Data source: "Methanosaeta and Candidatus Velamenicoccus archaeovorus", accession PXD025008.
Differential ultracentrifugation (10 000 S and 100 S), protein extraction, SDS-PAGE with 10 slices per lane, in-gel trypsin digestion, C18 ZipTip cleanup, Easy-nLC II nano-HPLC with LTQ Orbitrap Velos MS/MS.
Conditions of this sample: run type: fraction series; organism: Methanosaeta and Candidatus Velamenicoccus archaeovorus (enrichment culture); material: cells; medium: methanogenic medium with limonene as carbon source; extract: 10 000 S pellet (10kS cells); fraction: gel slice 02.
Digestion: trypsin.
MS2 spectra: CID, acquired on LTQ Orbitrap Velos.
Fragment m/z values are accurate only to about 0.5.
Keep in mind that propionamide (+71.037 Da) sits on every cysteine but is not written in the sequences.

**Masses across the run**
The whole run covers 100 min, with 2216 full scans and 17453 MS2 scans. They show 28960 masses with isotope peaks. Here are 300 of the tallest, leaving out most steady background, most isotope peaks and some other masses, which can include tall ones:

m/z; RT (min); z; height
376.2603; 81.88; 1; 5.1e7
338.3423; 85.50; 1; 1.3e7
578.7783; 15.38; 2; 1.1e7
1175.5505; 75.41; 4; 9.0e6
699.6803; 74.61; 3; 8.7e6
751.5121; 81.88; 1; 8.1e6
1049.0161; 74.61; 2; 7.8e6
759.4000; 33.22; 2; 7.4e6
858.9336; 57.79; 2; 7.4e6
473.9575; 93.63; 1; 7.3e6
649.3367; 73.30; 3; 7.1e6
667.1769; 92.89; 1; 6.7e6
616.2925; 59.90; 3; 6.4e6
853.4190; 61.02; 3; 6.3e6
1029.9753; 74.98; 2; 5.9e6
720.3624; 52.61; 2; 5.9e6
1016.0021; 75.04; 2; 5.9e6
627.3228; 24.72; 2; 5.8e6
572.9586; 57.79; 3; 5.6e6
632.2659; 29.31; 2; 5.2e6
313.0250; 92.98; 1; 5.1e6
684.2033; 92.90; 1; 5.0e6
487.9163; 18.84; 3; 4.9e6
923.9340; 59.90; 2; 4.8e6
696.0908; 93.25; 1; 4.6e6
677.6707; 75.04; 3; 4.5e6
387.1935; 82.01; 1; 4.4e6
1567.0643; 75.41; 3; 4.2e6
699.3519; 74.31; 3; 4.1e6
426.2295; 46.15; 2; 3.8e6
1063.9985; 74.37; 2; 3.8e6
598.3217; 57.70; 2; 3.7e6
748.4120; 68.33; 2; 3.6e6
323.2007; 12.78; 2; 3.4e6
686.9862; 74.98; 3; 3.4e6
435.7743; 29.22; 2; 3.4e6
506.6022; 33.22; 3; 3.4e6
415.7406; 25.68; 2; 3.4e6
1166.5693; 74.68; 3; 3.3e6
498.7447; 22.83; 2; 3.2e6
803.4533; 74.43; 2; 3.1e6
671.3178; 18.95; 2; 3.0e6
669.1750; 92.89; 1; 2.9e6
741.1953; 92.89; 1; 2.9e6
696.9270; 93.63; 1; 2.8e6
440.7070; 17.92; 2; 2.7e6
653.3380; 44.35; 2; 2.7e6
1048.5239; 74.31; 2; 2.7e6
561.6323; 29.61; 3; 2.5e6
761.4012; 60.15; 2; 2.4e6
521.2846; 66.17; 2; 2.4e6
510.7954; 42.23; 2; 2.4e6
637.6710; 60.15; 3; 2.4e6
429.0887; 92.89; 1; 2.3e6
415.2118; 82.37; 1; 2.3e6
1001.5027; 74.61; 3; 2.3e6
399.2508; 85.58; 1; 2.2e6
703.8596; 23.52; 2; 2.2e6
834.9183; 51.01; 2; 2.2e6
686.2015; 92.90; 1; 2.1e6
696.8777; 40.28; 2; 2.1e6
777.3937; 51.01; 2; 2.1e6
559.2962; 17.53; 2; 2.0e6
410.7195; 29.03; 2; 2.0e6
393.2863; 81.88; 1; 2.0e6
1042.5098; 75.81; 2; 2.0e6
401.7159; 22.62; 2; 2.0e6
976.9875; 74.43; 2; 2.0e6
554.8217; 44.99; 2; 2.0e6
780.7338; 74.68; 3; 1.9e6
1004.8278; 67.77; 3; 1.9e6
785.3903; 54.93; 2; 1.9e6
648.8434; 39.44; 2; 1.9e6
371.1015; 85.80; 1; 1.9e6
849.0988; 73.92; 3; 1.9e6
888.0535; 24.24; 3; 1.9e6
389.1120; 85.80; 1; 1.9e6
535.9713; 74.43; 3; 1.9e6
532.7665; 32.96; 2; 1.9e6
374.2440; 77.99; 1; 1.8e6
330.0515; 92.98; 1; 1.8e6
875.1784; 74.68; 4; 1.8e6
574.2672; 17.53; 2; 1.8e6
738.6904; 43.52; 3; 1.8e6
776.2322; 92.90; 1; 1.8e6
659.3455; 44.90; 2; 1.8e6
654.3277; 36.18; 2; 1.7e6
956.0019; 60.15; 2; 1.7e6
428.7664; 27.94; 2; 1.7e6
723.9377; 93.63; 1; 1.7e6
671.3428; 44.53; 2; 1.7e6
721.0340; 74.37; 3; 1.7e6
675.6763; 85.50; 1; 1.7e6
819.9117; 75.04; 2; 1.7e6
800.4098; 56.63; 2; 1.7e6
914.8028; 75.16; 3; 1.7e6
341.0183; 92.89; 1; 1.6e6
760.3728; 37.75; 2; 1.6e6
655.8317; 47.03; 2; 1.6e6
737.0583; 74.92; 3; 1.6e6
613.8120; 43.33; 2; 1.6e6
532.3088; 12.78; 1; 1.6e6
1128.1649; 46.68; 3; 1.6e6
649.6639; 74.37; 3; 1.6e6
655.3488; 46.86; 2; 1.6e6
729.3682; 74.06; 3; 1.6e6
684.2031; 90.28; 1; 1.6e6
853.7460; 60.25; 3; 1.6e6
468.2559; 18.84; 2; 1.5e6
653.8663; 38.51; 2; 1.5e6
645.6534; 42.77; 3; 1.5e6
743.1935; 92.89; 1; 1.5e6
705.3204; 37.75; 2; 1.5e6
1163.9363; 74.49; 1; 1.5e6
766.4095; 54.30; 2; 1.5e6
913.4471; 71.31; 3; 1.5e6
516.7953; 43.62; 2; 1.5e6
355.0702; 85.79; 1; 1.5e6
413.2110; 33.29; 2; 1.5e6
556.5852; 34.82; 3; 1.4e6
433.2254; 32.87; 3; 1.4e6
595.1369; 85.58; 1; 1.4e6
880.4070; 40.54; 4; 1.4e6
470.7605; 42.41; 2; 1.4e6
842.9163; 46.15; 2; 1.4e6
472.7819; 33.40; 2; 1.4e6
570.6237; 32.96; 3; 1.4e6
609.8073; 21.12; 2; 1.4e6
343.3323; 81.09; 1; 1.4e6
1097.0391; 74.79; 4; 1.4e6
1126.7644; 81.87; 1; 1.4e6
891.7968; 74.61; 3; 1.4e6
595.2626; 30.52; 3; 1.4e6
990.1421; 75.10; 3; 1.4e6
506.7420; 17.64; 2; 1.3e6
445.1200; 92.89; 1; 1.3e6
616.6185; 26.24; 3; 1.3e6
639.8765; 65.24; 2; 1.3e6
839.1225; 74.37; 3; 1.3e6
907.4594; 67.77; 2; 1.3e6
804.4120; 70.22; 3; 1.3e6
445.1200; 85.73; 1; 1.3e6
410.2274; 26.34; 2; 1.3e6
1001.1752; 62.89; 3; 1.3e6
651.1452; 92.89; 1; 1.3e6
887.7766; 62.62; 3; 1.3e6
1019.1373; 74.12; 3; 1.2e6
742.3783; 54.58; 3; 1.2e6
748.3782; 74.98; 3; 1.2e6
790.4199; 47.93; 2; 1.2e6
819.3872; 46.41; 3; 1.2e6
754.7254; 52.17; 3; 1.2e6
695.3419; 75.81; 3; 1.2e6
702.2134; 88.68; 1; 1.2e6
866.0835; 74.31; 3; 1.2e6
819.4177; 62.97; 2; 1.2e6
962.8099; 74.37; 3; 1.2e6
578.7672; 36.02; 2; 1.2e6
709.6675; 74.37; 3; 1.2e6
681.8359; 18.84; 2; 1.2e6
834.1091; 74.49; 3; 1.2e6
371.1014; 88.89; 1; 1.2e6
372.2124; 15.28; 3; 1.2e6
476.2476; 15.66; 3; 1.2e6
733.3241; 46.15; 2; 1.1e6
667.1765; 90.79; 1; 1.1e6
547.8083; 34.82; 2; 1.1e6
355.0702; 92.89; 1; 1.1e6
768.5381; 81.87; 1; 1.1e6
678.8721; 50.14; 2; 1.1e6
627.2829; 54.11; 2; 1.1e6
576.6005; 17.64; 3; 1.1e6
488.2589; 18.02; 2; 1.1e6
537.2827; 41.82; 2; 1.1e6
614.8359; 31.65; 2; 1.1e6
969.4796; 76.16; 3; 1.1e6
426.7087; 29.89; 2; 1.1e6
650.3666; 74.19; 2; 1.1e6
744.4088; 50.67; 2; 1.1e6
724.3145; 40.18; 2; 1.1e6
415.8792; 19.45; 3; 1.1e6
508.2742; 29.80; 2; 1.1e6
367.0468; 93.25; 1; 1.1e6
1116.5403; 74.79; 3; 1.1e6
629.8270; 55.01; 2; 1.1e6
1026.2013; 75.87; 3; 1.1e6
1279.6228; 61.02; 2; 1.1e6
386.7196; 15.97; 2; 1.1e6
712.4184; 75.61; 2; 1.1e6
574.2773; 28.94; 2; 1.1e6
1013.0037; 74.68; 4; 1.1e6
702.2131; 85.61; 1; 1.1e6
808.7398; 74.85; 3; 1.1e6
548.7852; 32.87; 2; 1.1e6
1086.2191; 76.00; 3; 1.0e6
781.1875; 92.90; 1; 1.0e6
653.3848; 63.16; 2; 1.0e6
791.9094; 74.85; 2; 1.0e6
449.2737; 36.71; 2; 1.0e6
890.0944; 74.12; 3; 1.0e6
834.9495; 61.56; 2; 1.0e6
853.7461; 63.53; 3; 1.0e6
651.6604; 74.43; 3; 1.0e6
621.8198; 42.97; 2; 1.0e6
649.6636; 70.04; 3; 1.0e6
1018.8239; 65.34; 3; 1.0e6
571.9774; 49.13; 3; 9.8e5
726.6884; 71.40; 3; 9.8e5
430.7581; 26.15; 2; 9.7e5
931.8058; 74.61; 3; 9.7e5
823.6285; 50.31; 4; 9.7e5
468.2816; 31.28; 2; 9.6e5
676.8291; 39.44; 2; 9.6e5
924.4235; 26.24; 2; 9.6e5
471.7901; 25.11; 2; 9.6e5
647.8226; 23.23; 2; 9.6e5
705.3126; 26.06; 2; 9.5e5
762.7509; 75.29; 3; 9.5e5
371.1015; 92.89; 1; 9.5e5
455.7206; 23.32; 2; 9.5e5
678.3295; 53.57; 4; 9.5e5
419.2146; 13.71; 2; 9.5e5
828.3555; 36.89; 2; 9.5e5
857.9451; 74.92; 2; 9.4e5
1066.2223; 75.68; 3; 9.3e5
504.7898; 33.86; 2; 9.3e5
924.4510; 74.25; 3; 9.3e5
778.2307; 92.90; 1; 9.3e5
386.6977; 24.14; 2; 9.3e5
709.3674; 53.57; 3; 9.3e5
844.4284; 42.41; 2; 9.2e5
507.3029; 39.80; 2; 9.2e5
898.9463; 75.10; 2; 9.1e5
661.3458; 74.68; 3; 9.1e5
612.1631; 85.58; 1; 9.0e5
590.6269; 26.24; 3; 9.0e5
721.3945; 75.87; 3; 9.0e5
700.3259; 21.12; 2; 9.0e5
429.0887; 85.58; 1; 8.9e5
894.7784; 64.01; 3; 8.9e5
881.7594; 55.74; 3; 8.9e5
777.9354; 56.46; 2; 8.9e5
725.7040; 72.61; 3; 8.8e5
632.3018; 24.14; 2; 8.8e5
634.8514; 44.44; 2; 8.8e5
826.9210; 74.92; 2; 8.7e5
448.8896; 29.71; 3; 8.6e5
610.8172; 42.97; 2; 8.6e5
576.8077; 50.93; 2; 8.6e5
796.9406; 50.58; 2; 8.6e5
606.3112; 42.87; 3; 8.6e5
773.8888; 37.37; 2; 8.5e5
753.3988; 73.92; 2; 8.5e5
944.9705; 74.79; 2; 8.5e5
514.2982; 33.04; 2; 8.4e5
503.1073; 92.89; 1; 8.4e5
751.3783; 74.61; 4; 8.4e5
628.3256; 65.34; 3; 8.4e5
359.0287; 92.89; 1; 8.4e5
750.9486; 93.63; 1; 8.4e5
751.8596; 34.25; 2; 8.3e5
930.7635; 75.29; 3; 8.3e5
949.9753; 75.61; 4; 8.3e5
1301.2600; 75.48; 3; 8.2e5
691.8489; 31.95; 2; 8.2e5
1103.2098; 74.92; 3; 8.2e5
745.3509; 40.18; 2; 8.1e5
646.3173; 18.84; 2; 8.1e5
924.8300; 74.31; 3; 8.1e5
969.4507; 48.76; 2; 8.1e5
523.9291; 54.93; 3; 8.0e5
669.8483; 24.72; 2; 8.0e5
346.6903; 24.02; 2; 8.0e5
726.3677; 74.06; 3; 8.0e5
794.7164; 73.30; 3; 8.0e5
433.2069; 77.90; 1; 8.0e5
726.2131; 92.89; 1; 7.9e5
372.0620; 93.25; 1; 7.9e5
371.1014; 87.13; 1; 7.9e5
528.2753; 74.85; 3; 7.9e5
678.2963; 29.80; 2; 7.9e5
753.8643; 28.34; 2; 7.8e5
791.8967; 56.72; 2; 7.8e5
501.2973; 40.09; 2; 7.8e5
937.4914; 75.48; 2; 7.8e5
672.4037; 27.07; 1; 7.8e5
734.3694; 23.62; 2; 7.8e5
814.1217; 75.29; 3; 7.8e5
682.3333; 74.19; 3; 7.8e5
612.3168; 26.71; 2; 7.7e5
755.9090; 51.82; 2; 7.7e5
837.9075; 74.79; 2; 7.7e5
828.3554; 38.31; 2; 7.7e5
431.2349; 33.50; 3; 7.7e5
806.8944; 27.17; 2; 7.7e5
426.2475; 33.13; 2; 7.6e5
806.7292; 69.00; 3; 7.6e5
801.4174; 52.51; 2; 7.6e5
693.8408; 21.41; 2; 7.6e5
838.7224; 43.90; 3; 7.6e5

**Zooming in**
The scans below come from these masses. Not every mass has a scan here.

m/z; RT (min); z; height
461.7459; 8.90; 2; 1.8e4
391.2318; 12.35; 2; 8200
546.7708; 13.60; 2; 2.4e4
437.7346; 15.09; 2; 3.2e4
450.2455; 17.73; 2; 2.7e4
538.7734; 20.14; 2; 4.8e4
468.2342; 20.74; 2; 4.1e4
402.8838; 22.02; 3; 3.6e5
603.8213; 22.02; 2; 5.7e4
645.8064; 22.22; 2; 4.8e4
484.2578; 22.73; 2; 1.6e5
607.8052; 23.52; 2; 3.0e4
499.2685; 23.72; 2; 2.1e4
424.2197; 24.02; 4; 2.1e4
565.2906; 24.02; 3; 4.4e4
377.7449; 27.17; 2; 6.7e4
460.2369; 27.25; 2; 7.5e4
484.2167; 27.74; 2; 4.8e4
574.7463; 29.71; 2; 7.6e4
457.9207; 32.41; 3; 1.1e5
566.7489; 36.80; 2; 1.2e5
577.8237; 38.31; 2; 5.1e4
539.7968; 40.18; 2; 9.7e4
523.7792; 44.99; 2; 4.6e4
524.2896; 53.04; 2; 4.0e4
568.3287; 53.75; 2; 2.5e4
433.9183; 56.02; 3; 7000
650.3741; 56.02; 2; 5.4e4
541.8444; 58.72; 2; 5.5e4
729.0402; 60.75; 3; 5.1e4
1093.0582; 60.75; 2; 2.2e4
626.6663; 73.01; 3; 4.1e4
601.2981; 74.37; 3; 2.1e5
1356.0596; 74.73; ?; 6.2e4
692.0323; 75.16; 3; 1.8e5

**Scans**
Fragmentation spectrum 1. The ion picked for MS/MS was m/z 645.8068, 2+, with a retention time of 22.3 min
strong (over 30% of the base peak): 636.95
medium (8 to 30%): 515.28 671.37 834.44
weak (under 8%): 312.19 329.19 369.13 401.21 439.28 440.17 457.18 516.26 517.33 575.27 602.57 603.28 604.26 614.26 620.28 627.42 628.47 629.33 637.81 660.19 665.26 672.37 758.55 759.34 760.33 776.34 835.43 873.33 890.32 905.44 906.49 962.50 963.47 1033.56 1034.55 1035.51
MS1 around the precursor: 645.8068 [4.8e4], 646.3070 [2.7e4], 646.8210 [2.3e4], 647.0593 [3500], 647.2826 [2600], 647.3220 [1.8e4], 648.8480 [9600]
Best hit: QEAGAYGVNPER
How sure: high
Next best: none found
Peaks accounted for:
p-H2O^2+: 636.95
y6: 671.37
y7: 834.44
y4: 515.28
b5-NH3: 440.17
y3: 401.21
b6-NH3: 603.28
y10: 1033.56
y7 iso1: 835.43
b8-NH3: 759.34
b7-NH3: 660.19
y9: 962.50
y6 iso1: 672.37
b4-NH3: 369.13
y5: 614.26
y10 iso1: 1034.55
b8: 776.34
y4 iso1: 516.26
b6: 620.28
b8-NH3 iso1: 760.33
b6-NH3 iso1: 604.26
y9 iso1: 963.47

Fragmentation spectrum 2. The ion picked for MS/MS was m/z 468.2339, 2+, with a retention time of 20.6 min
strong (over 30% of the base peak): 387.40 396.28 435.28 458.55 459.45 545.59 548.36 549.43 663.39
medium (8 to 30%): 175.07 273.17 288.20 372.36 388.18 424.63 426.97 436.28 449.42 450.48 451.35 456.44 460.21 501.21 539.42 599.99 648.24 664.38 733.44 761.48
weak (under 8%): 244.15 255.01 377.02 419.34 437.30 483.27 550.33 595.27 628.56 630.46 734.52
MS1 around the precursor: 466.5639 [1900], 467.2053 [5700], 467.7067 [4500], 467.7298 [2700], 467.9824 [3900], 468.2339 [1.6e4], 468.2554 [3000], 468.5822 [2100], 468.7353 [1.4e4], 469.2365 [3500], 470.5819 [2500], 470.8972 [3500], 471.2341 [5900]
Best hit: SGQDLM[+15.9949]IR
How sure: high
Next best: none found
Peaks accounted for:
y5: 663.39
p-H2O^2+: 459.45
y6^2+: 396.28
y4: 548.36
y3: 435.28
y2: 288.20
b6: 648.24
b7: 761.48
b5: 501.21
y3 iso1: 436.28
y5 iso1: 664.38
y1: 175.07
b3: 273.17
b5-H2O: 483.27
b3-H2O: 255.01

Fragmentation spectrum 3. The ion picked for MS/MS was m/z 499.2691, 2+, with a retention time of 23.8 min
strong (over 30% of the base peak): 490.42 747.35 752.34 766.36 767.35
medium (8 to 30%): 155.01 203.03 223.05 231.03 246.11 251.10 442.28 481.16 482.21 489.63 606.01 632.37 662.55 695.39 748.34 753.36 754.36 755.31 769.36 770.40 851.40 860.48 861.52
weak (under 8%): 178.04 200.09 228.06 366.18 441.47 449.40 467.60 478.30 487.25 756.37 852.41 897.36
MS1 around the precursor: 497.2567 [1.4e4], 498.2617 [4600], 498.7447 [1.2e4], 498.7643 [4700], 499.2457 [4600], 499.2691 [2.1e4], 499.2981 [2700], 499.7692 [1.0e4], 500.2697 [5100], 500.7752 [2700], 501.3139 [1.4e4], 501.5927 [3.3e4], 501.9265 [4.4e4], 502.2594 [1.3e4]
Best hit: HIDLSGEVK
How sure: high
Next best: none found
Peaks accounted for:
y7: 747.35
b7: 752.34
p-H2O^2+: 490.42
y7 iso1: 748.34
b2: 251.10
a2: 223.05
y8: 860.48
y2: 246.11
b7 iso1: 753.36
b8: 851.40
y6: 632.37
y8 iso1: 861.52
y2-H2O: 228.06
b8 iso1: 852.41
b3: 366.18

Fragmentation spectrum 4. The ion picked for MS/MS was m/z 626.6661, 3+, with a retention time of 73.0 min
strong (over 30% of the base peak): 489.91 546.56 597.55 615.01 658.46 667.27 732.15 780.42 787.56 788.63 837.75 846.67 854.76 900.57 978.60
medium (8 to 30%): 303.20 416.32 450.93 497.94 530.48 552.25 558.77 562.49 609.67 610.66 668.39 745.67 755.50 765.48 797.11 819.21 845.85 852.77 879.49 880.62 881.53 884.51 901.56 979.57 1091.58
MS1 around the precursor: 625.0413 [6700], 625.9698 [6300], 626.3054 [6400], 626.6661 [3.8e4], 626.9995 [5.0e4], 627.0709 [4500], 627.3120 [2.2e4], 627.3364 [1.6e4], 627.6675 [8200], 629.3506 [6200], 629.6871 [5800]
Best hit: VAAFSAAFNVIEQNIQR
How sure: high
Next best: none found
Peaks accounted for:
b15^2+: 788.63
y6: 787.56
y15^2+: 854.76
b10^2+: 489.91
b10: 978.60
y7: 900.57
b11^2+: 546.56
b14^2+: 732.15
y5: 658.46
b9: 879.49
y13^2+: 745.67
y14^2+: 819.21
y4: 530.48
b10 iso1: 979.57
y7^2+: 450.93
y2: 303.20
b16^2+: 852.77
b8: 765.48
y7 iso1: 901.56
b11: 1091.58
y3: 416.32
b9 iso1: 880.62

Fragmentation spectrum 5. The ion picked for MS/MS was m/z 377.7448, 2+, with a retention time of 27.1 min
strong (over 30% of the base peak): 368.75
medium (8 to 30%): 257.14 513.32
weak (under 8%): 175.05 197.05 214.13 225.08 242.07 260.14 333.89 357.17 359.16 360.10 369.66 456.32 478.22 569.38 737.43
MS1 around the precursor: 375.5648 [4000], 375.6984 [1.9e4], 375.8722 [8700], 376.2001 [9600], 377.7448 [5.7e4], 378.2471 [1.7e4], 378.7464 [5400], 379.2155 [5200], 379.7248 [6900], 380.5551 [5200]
Best hit: QIPGVLK
How sure: medium
Next best: none found
Peaks accounted for:
p-H2O^2+: 368.75
y5^2+: 257.14
y5: 513.32
b5-NH3: 478.22
y2: 260.14
y3: 359.16
a2: 214.13
b2-NH3: 225.08

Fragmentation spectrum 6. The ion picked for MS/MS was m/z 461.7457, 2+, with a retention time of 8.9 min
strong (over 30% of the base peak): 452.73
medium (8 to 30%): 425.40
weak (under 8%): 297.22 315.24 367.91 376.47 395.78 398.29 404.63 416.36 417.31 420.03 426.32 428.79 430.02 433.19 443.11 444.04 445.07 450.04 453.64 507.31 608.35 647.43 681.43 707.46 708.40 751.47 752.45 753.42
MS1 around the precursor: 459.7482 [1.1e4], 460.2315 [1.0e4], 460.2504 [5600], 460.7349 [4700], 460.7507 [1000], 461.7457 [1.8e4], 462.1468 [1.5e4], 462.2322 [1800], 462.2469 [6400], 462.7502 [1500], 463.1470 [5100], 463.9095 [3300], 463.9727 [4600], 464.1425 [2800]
Best hit: GGTVTSSVSK
How sure: high
Next best: none found
Peaks accounted for:
p-H2O^2+: 452.73
y6: 608.35
y8-H2O^2+: 395.78
b5: 416.36
b4-H2O: 297.22

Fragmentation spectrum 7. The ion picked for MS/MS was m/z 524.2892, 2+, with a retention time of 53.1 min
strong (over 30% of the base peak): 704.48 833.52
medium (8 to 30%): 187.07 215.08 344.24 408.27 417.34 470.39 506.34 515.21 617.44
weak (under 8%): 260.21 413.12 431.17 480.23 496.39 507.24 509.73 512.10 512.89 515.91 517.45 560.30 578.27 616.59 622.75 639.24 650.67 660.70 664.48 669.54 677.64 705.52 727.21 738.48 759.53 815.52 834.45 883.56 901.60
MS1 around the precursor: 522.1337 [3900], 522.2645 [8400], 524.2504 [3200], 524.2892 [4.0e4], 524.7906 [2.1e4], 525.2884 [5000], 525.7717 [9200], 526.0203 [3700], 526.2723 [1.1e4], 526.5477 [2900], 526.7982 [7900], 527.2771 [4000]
Best hit: DVESFPILK
How sure: high
Next best: none found
Peaks accounted for:
y7: 833.52
y6: 704.48
p-H2O^2+: 515.21
a2: 187.07
b2: 215.08
y5: 617.44
y4: 470.39
y7^2+: 417.34
b3: 344.24
y7-H2O^2+: 408.27
b4: 431.17
y7 iso1: 834.45
b5-H2O: 560.30
y7-H2O: 815.52
b8: 901.60
b5: 578.27
y2: 260.21
b8-H2O: 883.56
y6 iso1: 705.52

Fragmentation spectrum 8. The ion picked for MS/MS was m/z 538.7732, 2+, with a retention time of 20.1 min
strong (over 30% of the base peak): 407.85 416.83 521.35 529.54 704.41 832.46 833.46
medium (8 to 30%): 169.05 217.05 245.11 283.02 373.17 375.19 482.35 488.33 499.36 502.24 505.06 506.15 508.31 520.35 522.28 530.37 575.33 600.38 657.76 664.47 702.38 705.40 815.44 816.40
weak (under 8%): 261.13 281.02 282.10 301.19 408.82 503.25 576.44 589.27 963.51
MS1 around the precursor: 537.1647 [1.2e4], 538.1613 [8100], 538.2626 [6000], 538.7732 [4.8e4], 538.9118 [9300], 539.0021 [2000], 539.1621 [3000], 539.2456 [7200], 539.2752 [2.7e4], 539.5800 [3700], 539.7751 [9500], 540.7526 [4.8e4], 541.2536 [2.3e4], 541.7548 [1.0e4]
Best hit: LMQESLNNK
How sure: high
Next best: none found
Peaks accounted for:
y7: 832.46
y7^2+: 416.83
y7-H2O^2+: 407.85
y6: 704.41
p-H2O^2+: 529.54
y7 iso1: 833.46
y5: 575.33
y8^2+: 482.35
y3: 375.19
a2: 217.05
b2: 245.11
b4: 502.24
y7-NH3: 815.44
y6 iso1: 705.40
y4: 488.33
b6: 702.38
b3: 373.17
y5 iso1: 576.44
y8: 963.51
b5: 589.27
y2: 261.13
b4 iso1: 503.25

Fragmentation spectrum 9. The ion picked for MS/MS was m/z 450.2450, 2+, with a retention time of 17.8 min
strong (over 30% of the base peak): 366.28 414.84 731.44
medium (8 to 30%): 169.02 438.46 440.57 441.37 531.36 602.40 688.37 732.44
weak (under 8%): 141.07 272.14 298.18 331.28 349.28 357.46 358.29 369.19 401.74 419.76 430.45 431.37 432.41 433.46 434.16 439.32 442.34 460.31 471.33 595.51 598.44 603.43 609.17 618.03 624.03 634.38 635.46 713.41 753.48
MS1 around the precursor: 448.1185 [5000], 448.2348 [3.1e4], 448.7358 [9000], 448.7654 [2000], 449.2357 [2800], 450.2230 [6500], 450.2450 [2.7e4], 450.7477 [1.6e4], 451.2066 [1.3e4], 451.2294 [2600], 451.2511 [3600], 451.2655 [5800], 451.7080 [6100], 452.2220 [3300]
Best hit: APEAAEALK
How sure: high
Next best: none found
Peaks accounted for:
y8^2+: 414.84
y7: 731.44
y7^2+: 366.28
y6: 602.40
y7 iso1: 732.44
y5: 531.36
b2: 169.02
b3: 298.18
y3: 331.28
y4: 460.31
y6 iso1: 603.43
b8: 753.48
a2: 141.07
b4: 369.19
y7-H2O: 713.41

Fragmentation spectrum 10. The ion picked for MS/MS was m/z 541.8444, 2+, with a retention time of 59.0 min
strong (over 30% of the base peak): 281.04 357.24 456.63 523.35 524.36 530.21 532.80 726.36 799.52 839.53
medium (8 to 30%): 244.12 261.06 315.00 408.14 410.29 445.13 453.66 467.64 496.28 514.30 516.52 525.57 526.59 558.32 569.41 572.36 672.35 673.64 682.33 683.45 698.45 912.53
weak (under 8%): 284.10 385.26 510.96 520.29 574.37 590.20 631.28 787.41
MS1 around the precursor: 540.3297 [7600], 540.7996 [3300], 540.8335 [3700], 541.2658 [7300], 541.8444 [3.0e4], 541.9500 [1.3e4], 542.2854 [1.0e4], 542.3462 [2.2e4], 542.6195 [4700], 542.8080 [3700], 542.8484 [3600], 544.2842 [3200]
Best hit: GILTEIVLPK
How sure: high
Next best: none found
Peaks accounted for:
p-H2O^2+: 532.80
b7: 726.36
y3: 357.24
y8^2+: 456.63
y7: 799.52
b8: 839.53
y8: 912.53
y2: 244.12
y6: 698.45
y5: 569.41
b5: 514.30
b5-H2O: 496.28
b3: 284.10
b4: 385.26

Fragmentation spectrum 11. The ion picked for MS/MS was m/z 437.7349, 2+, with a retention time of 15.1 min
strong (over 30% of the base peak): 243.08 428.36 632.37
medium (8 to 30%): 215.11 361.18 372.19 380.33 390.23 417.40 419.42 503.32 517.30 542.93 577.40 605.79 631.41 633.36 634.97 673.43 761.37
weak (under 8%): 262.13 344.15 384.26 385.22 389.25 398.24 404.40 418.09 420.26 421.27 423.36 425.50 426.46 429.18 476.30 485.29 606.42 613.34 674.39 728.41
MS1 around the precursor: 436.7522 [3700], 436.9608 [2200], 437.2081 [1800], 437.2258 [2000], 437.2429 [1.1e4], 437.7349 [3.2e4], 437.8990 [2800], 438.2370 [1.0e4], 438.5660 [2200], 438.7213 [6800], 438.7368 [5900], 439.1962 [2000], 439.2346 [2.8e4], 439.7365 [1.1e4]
Best hit: IEEIQSR
How sure: high
Next best: none found
Peaks accounted for:
y5: 632.37
p-H2O^2+: 428.36
b2: 243.08
a2: 215.11
y4: 503.32
y6: 761.37
y3: 390.23
b3: 372.19
y5 iso1: 633.36
y2: 262.13
b5: 613.34
a3: 344.15

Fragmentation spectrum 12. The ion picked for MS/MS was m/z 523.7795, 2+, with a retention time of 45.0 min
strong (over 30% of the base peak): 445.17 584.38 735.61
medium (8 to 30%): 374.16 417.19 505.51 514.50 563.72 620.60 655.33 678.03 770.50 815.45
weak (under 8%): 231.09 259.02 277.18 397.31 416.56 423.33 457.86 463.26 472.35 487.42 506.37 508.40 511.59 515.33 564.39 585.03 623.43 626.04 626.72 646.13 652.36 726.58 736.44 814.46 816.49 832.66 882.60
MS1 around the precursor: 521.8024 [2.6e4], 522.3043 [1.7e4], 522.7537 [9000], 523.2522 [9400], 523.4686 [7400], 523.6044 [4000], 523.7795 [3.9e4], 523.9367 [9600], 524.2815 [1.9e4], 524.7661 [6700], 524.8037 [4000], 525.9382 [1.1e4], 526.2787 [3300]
Best hit: EFDAPLNIK
How sure: high
Next best: none found
Peaks accounted for:
y5: 584.38
b4-H2O: 445.17
p-H2O^2+: 514.50
y3 or b3-H2O: 374.16
y7: 770.50
y6: 655.33
y4: 487.42
b4: 463.26
b2-H2O: 259.02
b2: 277.18

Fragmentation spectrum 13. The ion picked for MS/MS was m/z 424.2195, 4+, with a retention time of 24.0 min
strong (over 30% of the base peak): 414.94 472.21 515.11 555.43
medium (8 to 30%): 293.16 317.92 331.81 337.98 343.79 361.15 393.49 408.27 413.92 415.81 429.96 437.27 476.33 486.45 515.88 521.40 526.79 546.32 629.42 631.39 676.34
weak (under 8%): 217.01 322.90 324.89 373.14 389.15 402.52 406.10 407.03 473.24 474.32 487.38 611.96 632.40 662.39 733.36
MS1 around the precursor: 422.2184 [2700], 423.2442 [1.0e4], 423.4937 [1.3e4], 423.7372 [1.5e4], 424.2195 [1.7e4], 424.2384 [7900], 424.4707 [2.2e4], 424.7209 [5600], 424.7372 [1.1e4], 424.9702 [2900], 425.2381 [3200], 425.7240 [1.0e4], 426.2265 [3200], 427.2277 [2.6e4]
Best hit: KEDVIGKPCSEVYR
How sure: high
Next best: none found
Peaks accounted for:
y9^2+: 555.43
b4: 472.21
b11^2+: 629.42
y2: 337.98
y8^2+: 526.79
y3: 437.27
b9^2+: 521.40
b5^2+: 293.16
y10^2+: 611.96
b3: 373.14
b4 iso1: 473.24

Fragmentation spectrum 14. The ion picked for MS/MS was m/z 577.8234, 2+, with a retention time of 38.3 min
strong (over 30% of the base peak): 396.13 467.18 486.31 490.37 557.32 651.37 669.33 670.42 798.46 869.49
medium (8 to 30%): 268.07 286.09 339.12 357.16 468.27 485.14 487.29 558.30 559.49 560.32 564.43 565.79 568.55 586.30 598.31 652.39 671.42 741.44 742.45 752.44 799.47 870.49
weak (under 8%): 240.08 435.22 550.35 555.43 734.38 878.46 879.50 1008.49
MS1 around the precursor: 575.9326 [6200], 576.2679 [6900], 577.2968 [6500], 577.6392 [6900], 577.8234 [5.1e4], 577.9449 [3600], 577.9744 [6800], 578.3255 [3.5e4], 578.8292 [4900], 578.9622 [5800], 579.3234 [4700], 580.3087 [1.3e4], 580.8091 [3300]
Best hit: EGVAGALAPIEK
How sure: high
Next best: none found
Peaks accounted for:
y4: 486.31
y5: 557.32
y6: 670.42
y8: 798.46
b6-H2O: 467.18
y9: 869.49
b8: 669.33
b8-H2O: 651.37
b5-H2O: 396.13
y7: 741.44
b6: 485.14
b7: 598.31
y8 iso1: 799.47
y6 iso1: 671.42
y9 iso1: 870.49
y5 iso1: 558.30
y4 iso1: 487.29
b3-H2O: 268.07
b3: 286.09
b4: 357.16
b4-H2O: 339.12
y7 iso1: 742.45
b10: 879.50
y9^2+: 435.22
b11: 1008.49

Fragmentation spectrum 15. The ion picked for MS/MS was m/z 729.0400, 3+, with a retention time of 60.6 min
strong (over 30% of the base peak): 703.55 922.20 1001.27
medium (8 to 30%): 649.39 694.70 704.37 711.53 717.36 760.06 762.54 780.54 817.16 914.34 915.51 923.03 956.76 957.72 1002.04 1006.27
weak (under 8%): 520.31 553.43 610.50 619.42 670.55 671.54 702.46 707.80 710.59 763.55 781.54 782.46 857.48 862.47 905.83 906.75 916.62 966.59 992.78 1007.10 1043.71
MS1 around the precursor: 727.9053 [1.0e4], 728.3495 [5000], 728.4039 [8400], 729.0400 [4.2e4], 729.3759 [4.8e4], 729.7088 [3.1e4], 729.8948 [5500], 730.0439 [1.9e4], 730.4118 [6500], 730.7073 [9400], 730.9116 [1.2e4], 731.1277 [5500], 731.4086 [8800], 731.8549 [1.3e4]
Best hit: AISAPINIWNDQQDVM[+15.9949]VVR
How sure: high
Next best: none found
Peaks accounted for:
y11^2+: 703.55
y17^2+: 1001.27
y15^2+: 922.20
b8: 780.54
b18^2+: 1006.27
y6-NH3 or b13-H2O^2+: 717.36
y13^2+: 817.16
b17^2+: 956.76
y12^2+: 760.06
b7-H2O: 649.39
b8-H2O: 762.54
y10^2+: 610.50
b9: 966.59
y5: 619.42
y7: 862.47
y4: 520.31
b8 iso1: 781.54

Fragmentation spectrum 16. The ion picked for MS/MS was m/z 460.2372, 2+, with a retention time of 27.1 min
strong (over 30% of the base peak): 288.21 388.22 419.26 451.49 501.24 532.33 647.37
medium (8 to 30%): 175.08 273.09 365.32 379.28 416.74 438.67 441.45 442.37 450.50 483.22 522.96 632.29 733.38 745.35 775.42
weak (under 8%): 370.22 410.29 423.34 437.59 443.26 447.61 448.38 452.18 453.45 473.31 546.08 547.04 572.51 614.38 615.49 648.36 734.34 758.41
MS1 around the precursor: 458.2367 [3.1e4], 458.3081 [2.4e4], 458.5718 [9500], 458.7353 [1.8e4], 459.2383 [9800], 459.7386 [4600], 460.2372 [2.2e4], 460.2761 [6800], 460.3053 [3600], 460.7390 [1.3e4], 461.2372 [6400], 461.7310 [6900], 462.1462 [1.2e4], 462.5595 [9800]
Against scan 2, the neutral mass is about 15.99 Da lighter. The peaks in common include that scan's b3, b5, y1 and y2. Moved by the same mass: that scan's b6 to 632.29, b7 to 745.35, y3 to 419.26, y4 to 532.33, y5 to 647.37.
Best hit: SGQDLMIR
How sure: high
Next best: none found
Peaks accounted for:
b4 or y6^2+: 388.22
y5: 647.37
p-H2O^2+: 451.49
y3: 419.26
y4: 532.33
b5: 501.24
y2: 288.21
y6-H2O^2+: 379.28
b7: 745.35
b6: 632.29
y1: 175.08
y6: 775.42
b3: 273.09
y7^2+: 416.74
b5-H2O: 483.22
b4-H2O: 370.22
b6-H2O: 614.38
y5 iso1: 648.36
y6-NH3: 758.41
a5: 473.31

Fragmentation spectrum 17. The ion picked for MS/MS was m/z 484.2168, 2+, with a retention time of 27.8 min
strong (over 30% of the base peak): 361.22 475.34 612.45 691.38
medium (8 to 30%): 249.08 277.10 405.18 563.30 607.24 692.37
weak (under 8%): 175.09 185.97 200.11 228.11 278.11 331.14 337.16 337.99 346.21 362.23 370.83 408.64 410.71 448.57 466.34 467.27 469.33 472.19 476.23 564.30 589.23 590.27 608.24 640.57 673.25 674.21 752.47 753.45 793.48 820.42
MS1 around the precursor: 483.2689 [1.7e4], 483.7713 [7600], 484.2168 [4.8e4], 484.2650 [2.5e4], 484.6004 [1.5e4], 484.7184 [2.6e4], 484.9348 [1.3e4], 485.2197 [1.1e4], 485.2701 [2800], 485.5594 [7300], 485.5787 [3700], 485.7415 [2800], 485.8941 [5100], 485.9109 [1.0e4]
Best hit: FEQSDWR
How sure: high
Next best: none found
Peaks accounted for:
y5: 691.38
y2: 361.22
p-H2O^2+: 475.34
y4: 563.30
b5: 607.24
b2: 277.10
a2: 249.08
y5 iso1: 692.37
b3: 405.18
y5^2+: 346.21
b5-H2O: 589.23
y5-NH3: 674.21
y3: 476.23
y6: 820.42
y5-H2O^2+: 337.16
y4 iso1: 564.30
y5-H2O: 673.25
b5 iso1: 608.24
y2 iso1: 362.23
y1: 175.09

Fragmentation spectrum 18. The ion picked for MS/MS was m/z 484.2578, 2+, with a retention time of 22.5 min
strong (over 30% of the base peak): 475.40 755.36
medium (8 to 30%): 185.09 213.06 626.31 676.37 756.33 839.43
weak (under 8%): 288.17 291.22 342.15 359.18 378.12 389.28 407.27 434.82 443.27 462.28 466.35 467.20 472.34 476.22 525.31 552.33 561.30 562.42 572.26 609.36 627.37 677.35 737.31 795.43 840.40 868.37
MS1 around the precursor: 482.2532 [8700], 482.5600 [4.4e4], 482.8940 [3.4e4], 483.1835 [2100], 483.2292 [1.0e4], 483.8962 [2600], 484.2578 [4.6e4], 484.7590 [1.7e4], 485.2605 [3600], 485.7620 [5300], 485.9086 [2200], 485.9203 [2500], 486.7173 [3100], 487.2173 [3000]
Best hit: VIETFSGSK
How sure: high
Next best: none found
Peaks accounted for:
y7: 755.36
p-H2O^2+: 475.40
b2: 213.06
y6: 626.31
a2: 185.09
y7 iso1: 756.33
b3: 342.15
y7-H2O: 737.31
y5: 525.31
y8: 868.37
y6-NH3: 609.36
y8^2+: 434.82
b6: 677.35
b4: 443.27
y3: 291.22
b5-H2O: 572.26
y6 iso1: 627.37

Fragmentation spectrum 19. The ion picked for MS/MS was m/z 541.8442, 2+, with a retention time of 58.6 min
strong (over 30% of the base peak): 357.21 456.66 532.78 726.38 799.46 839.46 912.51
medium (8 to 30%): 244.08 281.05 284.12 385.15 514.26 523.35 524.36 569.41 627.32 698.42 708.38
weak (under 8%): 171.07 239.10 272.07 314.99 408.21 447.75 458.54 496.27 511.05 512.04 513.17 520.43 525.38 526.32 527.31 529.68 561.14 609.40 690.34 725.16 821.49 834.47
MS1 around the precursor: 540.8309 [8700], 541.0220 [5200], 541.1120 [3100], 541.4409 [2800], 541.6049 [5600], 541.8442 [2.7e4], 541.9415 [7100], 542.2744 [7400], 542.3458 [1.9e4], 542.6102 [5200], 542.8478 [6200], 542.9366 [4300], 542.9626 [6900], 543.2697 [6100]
Same precursor as scan 10 and at about the same time. The peaks in common include that scan's b8, y2, y3, y5, y6, y7, y8 and y8^2+.
Best hit: GILTEIVLPK
How sure: high
Next best: none found
Peaks accounted for:
p-H2O^2+: 532.78
b7: 726.38
y3: 357.21
b8: 839.46
y8^2+: 456.66
y7: 799.46
y8: 912.51
y6: 698.42
y2: 244.08
y5: 569.41
b5: 514.26
b6: 627.32
b4: 385.15
b3: 284.12
b7-H2O: 708.38
b5-H2O: 496.27
y8-H2O^2+: 447.75
b8-H2O: 821.49
b6-H2O: 609.40
b2: 171.07

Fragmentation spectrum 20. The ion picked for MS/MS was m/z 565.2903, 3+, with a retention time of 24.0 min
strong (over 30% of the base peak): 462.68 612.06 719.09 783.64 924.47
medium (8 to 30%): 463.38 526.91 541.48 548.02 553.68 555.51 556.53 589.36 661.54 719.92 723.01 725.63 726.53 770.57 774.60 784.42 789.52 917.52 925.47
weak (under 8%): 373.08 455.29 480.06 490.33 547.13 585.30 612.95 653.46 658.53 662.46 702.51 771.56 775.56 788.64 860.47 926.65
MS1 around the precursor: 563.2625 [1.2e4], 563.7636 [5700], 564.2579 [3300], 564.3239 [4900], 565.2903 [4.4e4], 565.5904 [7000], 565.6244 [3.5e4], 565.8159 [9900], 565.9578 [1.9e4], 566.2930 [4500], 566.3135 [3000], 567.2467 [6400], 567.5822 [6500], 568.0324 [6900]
Same neutral mass as scan 13, at another charge and at about the same time. Recurring here: that scan's b3, y8^2+, y9^2+ and y10^2+.
Best hit: KEDVIGKPCSEVYR
How sure: high
Next best: none found
Peaks accounted for:
y13^2+: 783.64
y12^2+: 719.09
y7: 924.47
y7^2+: 462.68
y10^2+: 612.06
y11^2+: 661.54
y9^2+: 555.51
y7 iso1: 925.47
y13-H2O^2+: 774.60
y8^2+: 526.91
b7: 770.57
y5: 653.46
b4-NH3: 455.29
b5: 585.30
b7 iso1: 771.56
b3: 373.08

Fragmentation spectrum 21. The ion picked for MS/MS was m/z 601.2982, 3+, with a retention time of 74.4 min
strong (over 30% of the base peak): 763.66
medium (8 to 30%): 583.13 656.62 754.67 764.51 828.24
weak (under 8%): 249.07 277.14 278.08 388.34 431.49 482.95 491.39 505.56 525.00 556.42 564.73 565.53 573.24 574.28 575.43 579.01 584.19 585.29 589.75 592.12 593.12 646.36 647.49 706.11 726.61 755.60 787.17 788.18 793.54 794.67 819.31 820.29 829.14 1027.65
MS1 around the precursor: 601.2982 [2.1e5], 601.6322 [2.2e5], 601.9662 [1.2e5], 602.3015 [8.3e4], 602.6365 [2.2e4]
Best hit: FEDVFHSFFASEVIK
How sure: high
Next best: none found
Peaks accounted for:
y13^2+: 763.66
y13-H2O^2+: 754.67
y14^2+ or b14^2+: 828.24
y10^2+: 583.13
y11^2+: 656.62
y7: 793.54
y12^2+: 706.11
y6: 646.36
b2: 277.14
b4: 491.39
y7 iso1: 794.67
b9^2+: 579.01
y9: 1027.65

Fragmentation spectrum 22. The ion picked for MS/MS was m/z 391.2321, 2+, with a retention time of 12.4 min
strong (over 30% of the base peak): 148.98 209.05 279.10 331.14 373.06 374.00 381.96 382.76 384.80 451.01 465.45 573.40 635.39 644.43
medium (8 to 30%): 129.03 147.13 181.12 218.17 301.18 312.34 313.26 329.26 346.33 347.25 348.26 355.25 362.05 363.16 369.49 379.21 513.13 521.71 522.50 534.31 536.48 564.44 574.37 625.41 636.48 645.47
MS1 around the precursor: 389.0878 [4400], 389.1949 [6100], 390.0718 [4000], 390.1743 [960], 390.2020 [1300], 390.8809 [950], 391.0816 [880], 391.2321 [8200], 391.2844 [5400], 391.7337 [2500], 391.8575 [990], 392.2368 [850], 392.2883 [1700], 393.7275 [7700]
Best hit: HAIELAK
How sure: high
Next best: none found
Peaks accounted for:
p-H2O^2+: 381.96
y5: 573.40
y3: 331.14
y6: 644.43
b6: 635.39
b2: 209.05
b5: 564.44
y6 iso1: 645.47
y5 iso1: 574.37
y3-H2O: 313.26
y1: 147.13
a2: 181.12
b6 iso1: 636.48
y2: 218.17

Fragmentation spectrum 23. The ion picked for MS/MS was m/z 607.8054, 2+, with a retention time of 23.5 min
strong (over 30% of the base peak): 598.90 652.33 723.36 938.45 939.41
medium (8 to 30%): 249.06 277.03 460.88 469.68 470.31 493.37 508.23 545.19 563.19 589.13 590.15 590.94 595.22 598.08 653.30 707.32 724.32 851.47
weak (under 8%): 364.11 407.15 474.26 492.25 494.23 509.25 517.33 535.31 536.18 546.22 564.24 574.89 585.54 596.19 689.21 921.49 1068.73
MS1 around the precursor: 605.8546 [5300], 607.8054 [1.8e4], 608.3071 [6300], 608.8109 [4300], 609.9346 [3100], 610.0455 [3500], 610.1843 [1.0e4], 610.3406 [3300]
Best hit: unassigned

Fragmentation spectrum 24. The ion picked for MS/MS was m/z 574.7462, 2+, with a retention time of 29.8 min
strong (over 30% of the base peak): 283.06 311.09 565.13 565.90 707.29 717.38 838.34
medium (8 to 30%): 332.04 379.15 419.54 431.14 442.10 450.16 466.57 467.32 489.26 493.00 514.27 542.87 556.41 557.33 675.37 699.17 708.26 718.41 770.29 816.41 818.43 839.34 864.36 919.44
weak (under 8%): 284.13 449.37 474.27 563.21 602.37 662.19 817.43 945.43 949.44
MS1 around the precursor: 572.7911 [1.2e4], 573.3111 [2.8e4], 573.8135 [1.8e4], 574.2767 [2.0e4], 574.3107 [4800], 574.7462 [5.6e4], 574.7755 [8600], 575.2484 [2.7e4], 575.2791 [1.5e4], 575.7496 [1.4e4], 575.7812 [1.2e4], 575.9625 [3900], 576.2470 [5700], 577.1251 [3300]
Best hit: YFMEQAGM[+15.9949]R
How sure: high
Next best: none found
Peaks accounted for:
y7: 838.34
p-H2O^2+: 565.90
a2: 283.06
y6: 707.29
b2: 311.09
y7 iso1: 839.34
y4: 450.16
y3: 379.15
b6: 770.29
b5: 699.17
y6 iso1: 708.26
b3: 442.10

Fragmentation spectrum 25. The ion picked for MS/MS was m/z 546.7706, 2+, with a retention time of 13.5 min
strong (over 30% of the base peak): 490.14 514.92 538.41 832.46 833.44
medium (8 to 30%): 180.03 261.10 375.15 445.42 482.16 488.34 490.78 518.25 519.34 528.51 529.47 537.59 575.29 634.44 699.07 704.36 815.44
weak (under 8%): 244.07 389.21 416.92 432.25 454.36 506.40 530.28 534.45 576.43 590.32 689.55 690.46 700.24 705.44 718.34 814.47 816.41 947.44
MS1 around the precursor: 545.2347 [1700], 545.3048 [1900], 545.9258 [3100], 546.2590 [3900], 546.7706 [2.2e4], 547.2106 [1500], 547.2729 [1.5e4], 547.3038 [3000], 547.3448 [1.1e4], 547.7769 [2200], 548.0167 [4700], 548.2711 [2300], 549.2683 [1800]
Relative to scan 8, this peptide measures about 15.99 Da heavier. Shared peaks include scan 8's y3, y4, y5, y6, y7 and y7^2+. Shifted by that mass, divided by the ion's charge: that scan's b3 to 389.21, b4 to 518.25, b6 to 718.34, y8^2+ to 490.14.
Best hit: LM[+15.9949]QESLNNK
How sure: high
Next best: none found
Peaks accounted for:
y7: 832.46
y8^2+: 490.14
y7 iso1: 833.44
y5: 575.29
p-H2O^2+: 537.59
y6: 704.36
b2 or y2: 261.10
y7-NH3 or b7-NH3: 815.44
b4: 518.25
y3: 375.15
y4: 488.34
b6: 718.34
b3: 389.21
y6 iso1: 705.44
y5 iso1: 576.43
y7^2+: 416.92

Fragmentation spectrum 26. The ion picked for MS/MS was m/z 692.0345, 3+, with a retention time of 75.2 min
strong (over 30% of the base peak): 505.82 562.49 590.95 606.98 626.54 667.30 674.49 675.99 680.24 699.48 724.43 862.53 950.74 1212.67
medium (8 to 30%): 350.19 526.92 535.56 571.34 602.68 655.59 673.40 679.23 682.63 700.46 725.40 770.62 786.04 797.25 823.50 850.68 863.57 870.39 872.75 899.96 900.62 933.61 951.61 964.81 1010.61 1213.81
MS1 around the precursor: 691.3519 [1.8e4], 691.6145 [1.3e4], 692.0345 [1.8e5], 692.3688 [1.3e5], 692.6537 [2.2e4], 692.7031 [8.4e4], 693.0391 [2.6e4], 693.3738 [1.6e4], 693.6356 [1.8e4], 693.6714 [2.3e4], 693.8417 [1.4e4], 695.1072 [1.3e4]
Best hit: QAAVGDALANVLGAVGYEVTR
How sure: fairly high
Next best: none found
Peaks accounted for:
b12^2+: 562.49
b15^2+: 675.99
y6: 724.43
b20^2+: 950.74
b14^2+: 626.54
y5: 667.30
b13^2+: 590.95
b11^2+: 505.82
y9-H2O: 933.61
b19^2+: 899.96
y20-H2O^2+: 964.81
y7: 823.50
b18^2+: 850.68
y6 iso1: 725.40
b17^2+: 786.04
b11: 1010.61
b9: 797.25

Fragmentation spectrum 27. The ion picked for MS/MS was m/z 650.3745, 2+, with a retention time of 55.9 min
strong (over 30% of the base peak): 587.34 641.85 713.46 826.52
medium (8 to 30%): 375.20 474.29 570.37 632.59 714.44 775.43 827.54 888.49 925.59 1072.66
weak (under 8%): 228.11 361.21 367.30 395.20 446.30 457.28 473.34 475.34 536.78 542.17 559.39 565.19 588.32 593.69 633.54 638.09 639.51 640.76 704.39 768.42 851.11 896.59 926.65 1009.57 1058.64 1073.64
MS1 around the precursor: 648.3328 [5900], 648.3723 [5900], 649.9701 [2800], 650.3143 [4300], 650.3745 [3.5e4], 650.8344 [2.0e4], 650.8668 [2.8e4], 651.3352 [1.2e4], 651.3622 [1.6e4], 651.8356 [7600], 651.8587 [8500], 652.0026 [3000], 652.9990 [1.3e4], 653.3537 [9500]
Best hit: INFVLPEAQIR
How sure: high
Next best: none found
Peaks accounted for:
y6: 713.46
p-H2O^2+: 641.85
y7: 826.52
b5: 587.34
b4: 474.29
y6 iso1: 714.44
y8: 925.59
y7 iso1: 827.54
b5-NH3: 570.37
y9: 1072.66
b3: 375.20
a5: 559.39
b4-NH3: 457.28
y9 iso1: 1073.64
y9^2+: 536.78
b5 iso1: 588.32
a4: 446.30
y8 iso1: 926.65
b4 iso1: 475.34
b2: 228.11

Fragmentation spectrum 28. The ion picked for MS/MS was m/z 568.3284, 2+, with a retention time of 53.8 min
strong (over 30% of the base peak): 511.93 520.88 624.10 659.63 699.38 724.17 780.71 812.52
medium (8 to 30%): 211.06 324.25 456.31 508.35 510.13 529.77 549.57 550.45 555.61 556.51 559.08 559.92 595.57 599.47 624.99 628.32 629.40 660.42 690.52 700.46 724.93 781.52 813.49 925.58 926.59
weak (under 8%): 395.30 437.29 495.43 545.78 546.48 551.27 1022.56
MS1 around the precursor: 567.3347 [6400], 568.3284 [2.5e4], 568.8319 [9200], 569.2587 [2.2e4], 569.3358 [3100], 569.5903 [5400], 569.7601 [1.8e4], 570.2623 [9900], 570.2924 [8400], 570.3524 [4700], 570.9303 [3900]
Best hit: IPIIAGFNYK
How sure: high
Next best: none found
Peaks accounted for:
y9^2+: 511.93
y6: 699.38
y7: 812.52
y5: 628.32
y8: 925.58
b3: 324.25
y7 iso1: 813.49
b5: 508.35
b2: 211.06
y6 iso1: 700.46
y5 iso1: 629.40
y8 iso1: 926.59
b4: 437.29
y9: 1022.56

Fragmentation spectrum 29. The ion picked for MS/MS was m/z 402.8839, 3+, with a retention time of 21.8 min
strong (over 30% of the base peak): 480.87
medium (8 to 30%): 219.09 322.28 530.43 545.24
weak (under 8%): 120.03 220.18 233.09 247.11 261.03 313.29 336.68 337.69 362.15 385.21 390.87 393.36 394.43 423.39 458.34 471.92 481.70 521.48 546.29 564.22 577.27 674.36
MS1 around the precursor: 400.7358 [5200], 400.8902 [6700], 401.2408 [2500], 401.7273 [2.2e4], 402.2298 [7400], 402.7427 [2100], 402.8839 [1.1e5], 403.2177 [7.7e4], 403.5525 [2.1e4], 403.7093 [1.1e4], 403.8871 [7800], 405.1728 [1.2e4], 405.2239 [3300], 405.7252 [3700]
Best hit: FVDSDGKTPLK
How sure: high
Next best: none found
Peaks accounted for:
y9^2+: 480.87
y6^2+: 322.28
y10^2+: 530.43
a2: 219.09
b2: 247.11
b5: 564.22
y9-H2O^2+: 471.92
y8^2+: 423.39

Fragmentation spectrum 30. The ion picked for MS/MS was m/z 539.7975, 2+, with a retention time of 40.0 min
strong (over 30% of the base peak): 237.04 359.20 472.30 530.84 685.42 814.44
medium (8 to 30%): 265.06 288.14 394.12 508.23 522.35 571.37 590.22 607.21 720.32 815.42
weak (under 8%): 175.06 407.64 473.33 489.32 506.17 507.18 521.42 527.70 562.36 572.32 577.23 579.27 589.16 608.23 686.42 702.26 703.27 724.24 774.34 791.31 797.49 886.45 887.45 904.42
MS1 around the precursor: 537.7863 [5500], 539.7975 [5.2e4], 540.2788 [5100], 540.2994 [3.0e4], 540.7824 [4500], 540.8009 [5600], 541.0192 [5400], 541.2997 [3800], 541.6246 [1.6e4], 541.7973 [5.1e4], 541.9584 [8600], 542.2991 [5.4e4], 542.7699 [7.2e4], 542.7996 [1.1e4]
Best hit: TYENVIALR
How sure: high
Next best: none found
Peaks accounted for:
y7: 814.44
p-H2O^2+: 530.84
y4: 472.30
y3: 359.20
a2: 237.04
y6: 685.42
b5: 607.21
y7 iso1: 815.42
b2: 265.06
b5-NH3: 590.22
b6: 720.32
y5: 571.37
y2: 288.14
b4: 508.23
b3: 394.12
b6-NH3: 703.27
b5-H2O: 589.16
b8: 904.42
y4 iso1: 473.33
y8^2+: 489.32
b6-H2O: 702.26
y6 iso1: 686.42
b7-NH3: 774.34
b7: 791.31
y1: 175.06
b5 iso1: 608.23
y5 iso1: 572.32
b8-H2O: 886.45
y7-NH3: 797.49
y7^2+: 407.64
a5: 579.27

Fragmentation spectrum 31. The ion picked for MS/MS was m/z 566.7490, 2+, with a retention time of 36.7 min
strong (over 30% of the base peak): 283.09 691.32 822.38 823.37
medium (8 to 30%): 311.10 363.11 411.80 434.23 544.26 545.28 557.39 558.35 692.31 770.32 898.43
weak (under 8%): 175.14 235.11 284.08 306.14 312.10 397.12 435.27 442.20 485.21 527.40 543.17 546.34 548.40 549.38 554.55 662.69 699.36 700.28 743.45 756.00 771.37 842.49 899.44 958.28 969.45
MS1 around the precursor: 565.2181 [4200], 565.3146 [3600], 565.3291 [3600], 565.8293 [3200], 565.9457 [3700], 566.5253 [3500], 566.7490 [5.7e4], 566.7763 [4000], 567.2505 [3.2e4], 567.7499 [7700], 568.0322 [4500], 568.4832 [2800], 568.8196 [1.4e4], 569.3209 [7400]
Against scan 24, the neutral mass is about 15.99 Da lighter. The peaks in common include that scan's b2, b3, b5 and b6. Shifted by that mass: that scan's y3 to 363.11, y4 to 434.23, y6 to 691.32, y7 to 822.38.
Best hit: YFMEQAGMR
How sure: high
Next best: none found
Peaks accounted for:
y7: 822.38
a2: 283.09
y6: 691.32
y7 iso1: 823.37
b2: 311.10
y4: 434.23
y3: 363.11
y7^2+: 411.80
y5-H2O: 544.26
b6: 770.32
y6 iso1: 692.31
b3: 442.20
b5: 699.36
y8^2+: 485.21
y8: 969.45
b8: 958.28
b6 iso1: 771.37
b5 iso1: 700.28
a4: 543.17
y4 iso1: 435.27
y2: 306.14
y1: 175.14

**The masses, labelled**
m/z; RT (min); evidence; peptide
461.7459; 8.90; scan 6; GGTVTSSVSK
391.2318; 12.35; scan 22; HAIELAK
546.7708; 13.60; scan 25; LM[+15.9949]QESLNNK
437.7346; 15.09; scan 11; IEEIQSR
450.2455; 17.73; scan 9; APEAAEALK
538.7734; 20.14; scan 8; LMQESLNNK
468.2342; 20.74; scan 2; SGQDLM[+15.9949]IR
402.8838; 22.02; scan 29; FVDSDGKTPLK
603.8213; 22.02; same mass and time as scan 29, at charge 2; FVDSDGKTPLK
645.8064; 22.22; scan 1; QEAGAYGVNPER
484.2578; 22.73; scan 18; VIETFSGSK
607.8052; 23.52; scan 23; unassigned
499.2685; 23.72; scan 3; HIDLSGEVK
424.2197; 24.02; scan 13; KEDVIGKPCSEVYR
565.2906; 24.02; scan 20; KEDVIGKPCSEVYR
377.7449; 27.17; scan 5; QIPGVLK (uncertain)
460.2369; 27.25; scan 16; SGQDLMIR
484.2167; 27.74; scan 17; FEQSDWR
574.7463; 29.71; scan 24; YFMEQAGM[+15.9949]R
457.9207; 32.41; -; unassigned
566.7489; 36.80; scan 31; YFMEQAGMR
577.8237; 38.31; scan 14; EGVAGALAPIEK
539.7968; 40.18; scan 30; TYENVIALR
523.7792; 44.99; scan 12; EFDAPLNIK
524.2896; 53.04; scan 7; DVESFPILK
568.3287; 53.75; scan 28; IPIIAGFNYK
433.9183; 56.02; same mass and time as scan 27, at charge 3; INFVLPEAQIR
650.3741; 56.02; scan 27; INFVLPEAQIR
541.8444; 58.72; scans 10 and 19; GILTEIVLPK
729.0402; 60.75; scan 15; AISAPINIWNDQQDVM[+15.9949]VVR
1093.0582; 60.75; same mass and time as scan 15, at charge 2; AISAPINIWNDQQDVM[+15.9949]VVR
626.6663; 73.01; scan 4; VAAFSAAFNVIEQNIQR
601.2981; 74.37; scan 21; FEDVFHSFFASEVIK
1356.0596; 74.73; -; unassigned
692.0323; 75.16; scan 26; QAAVGDALANVLGAVGYEVTR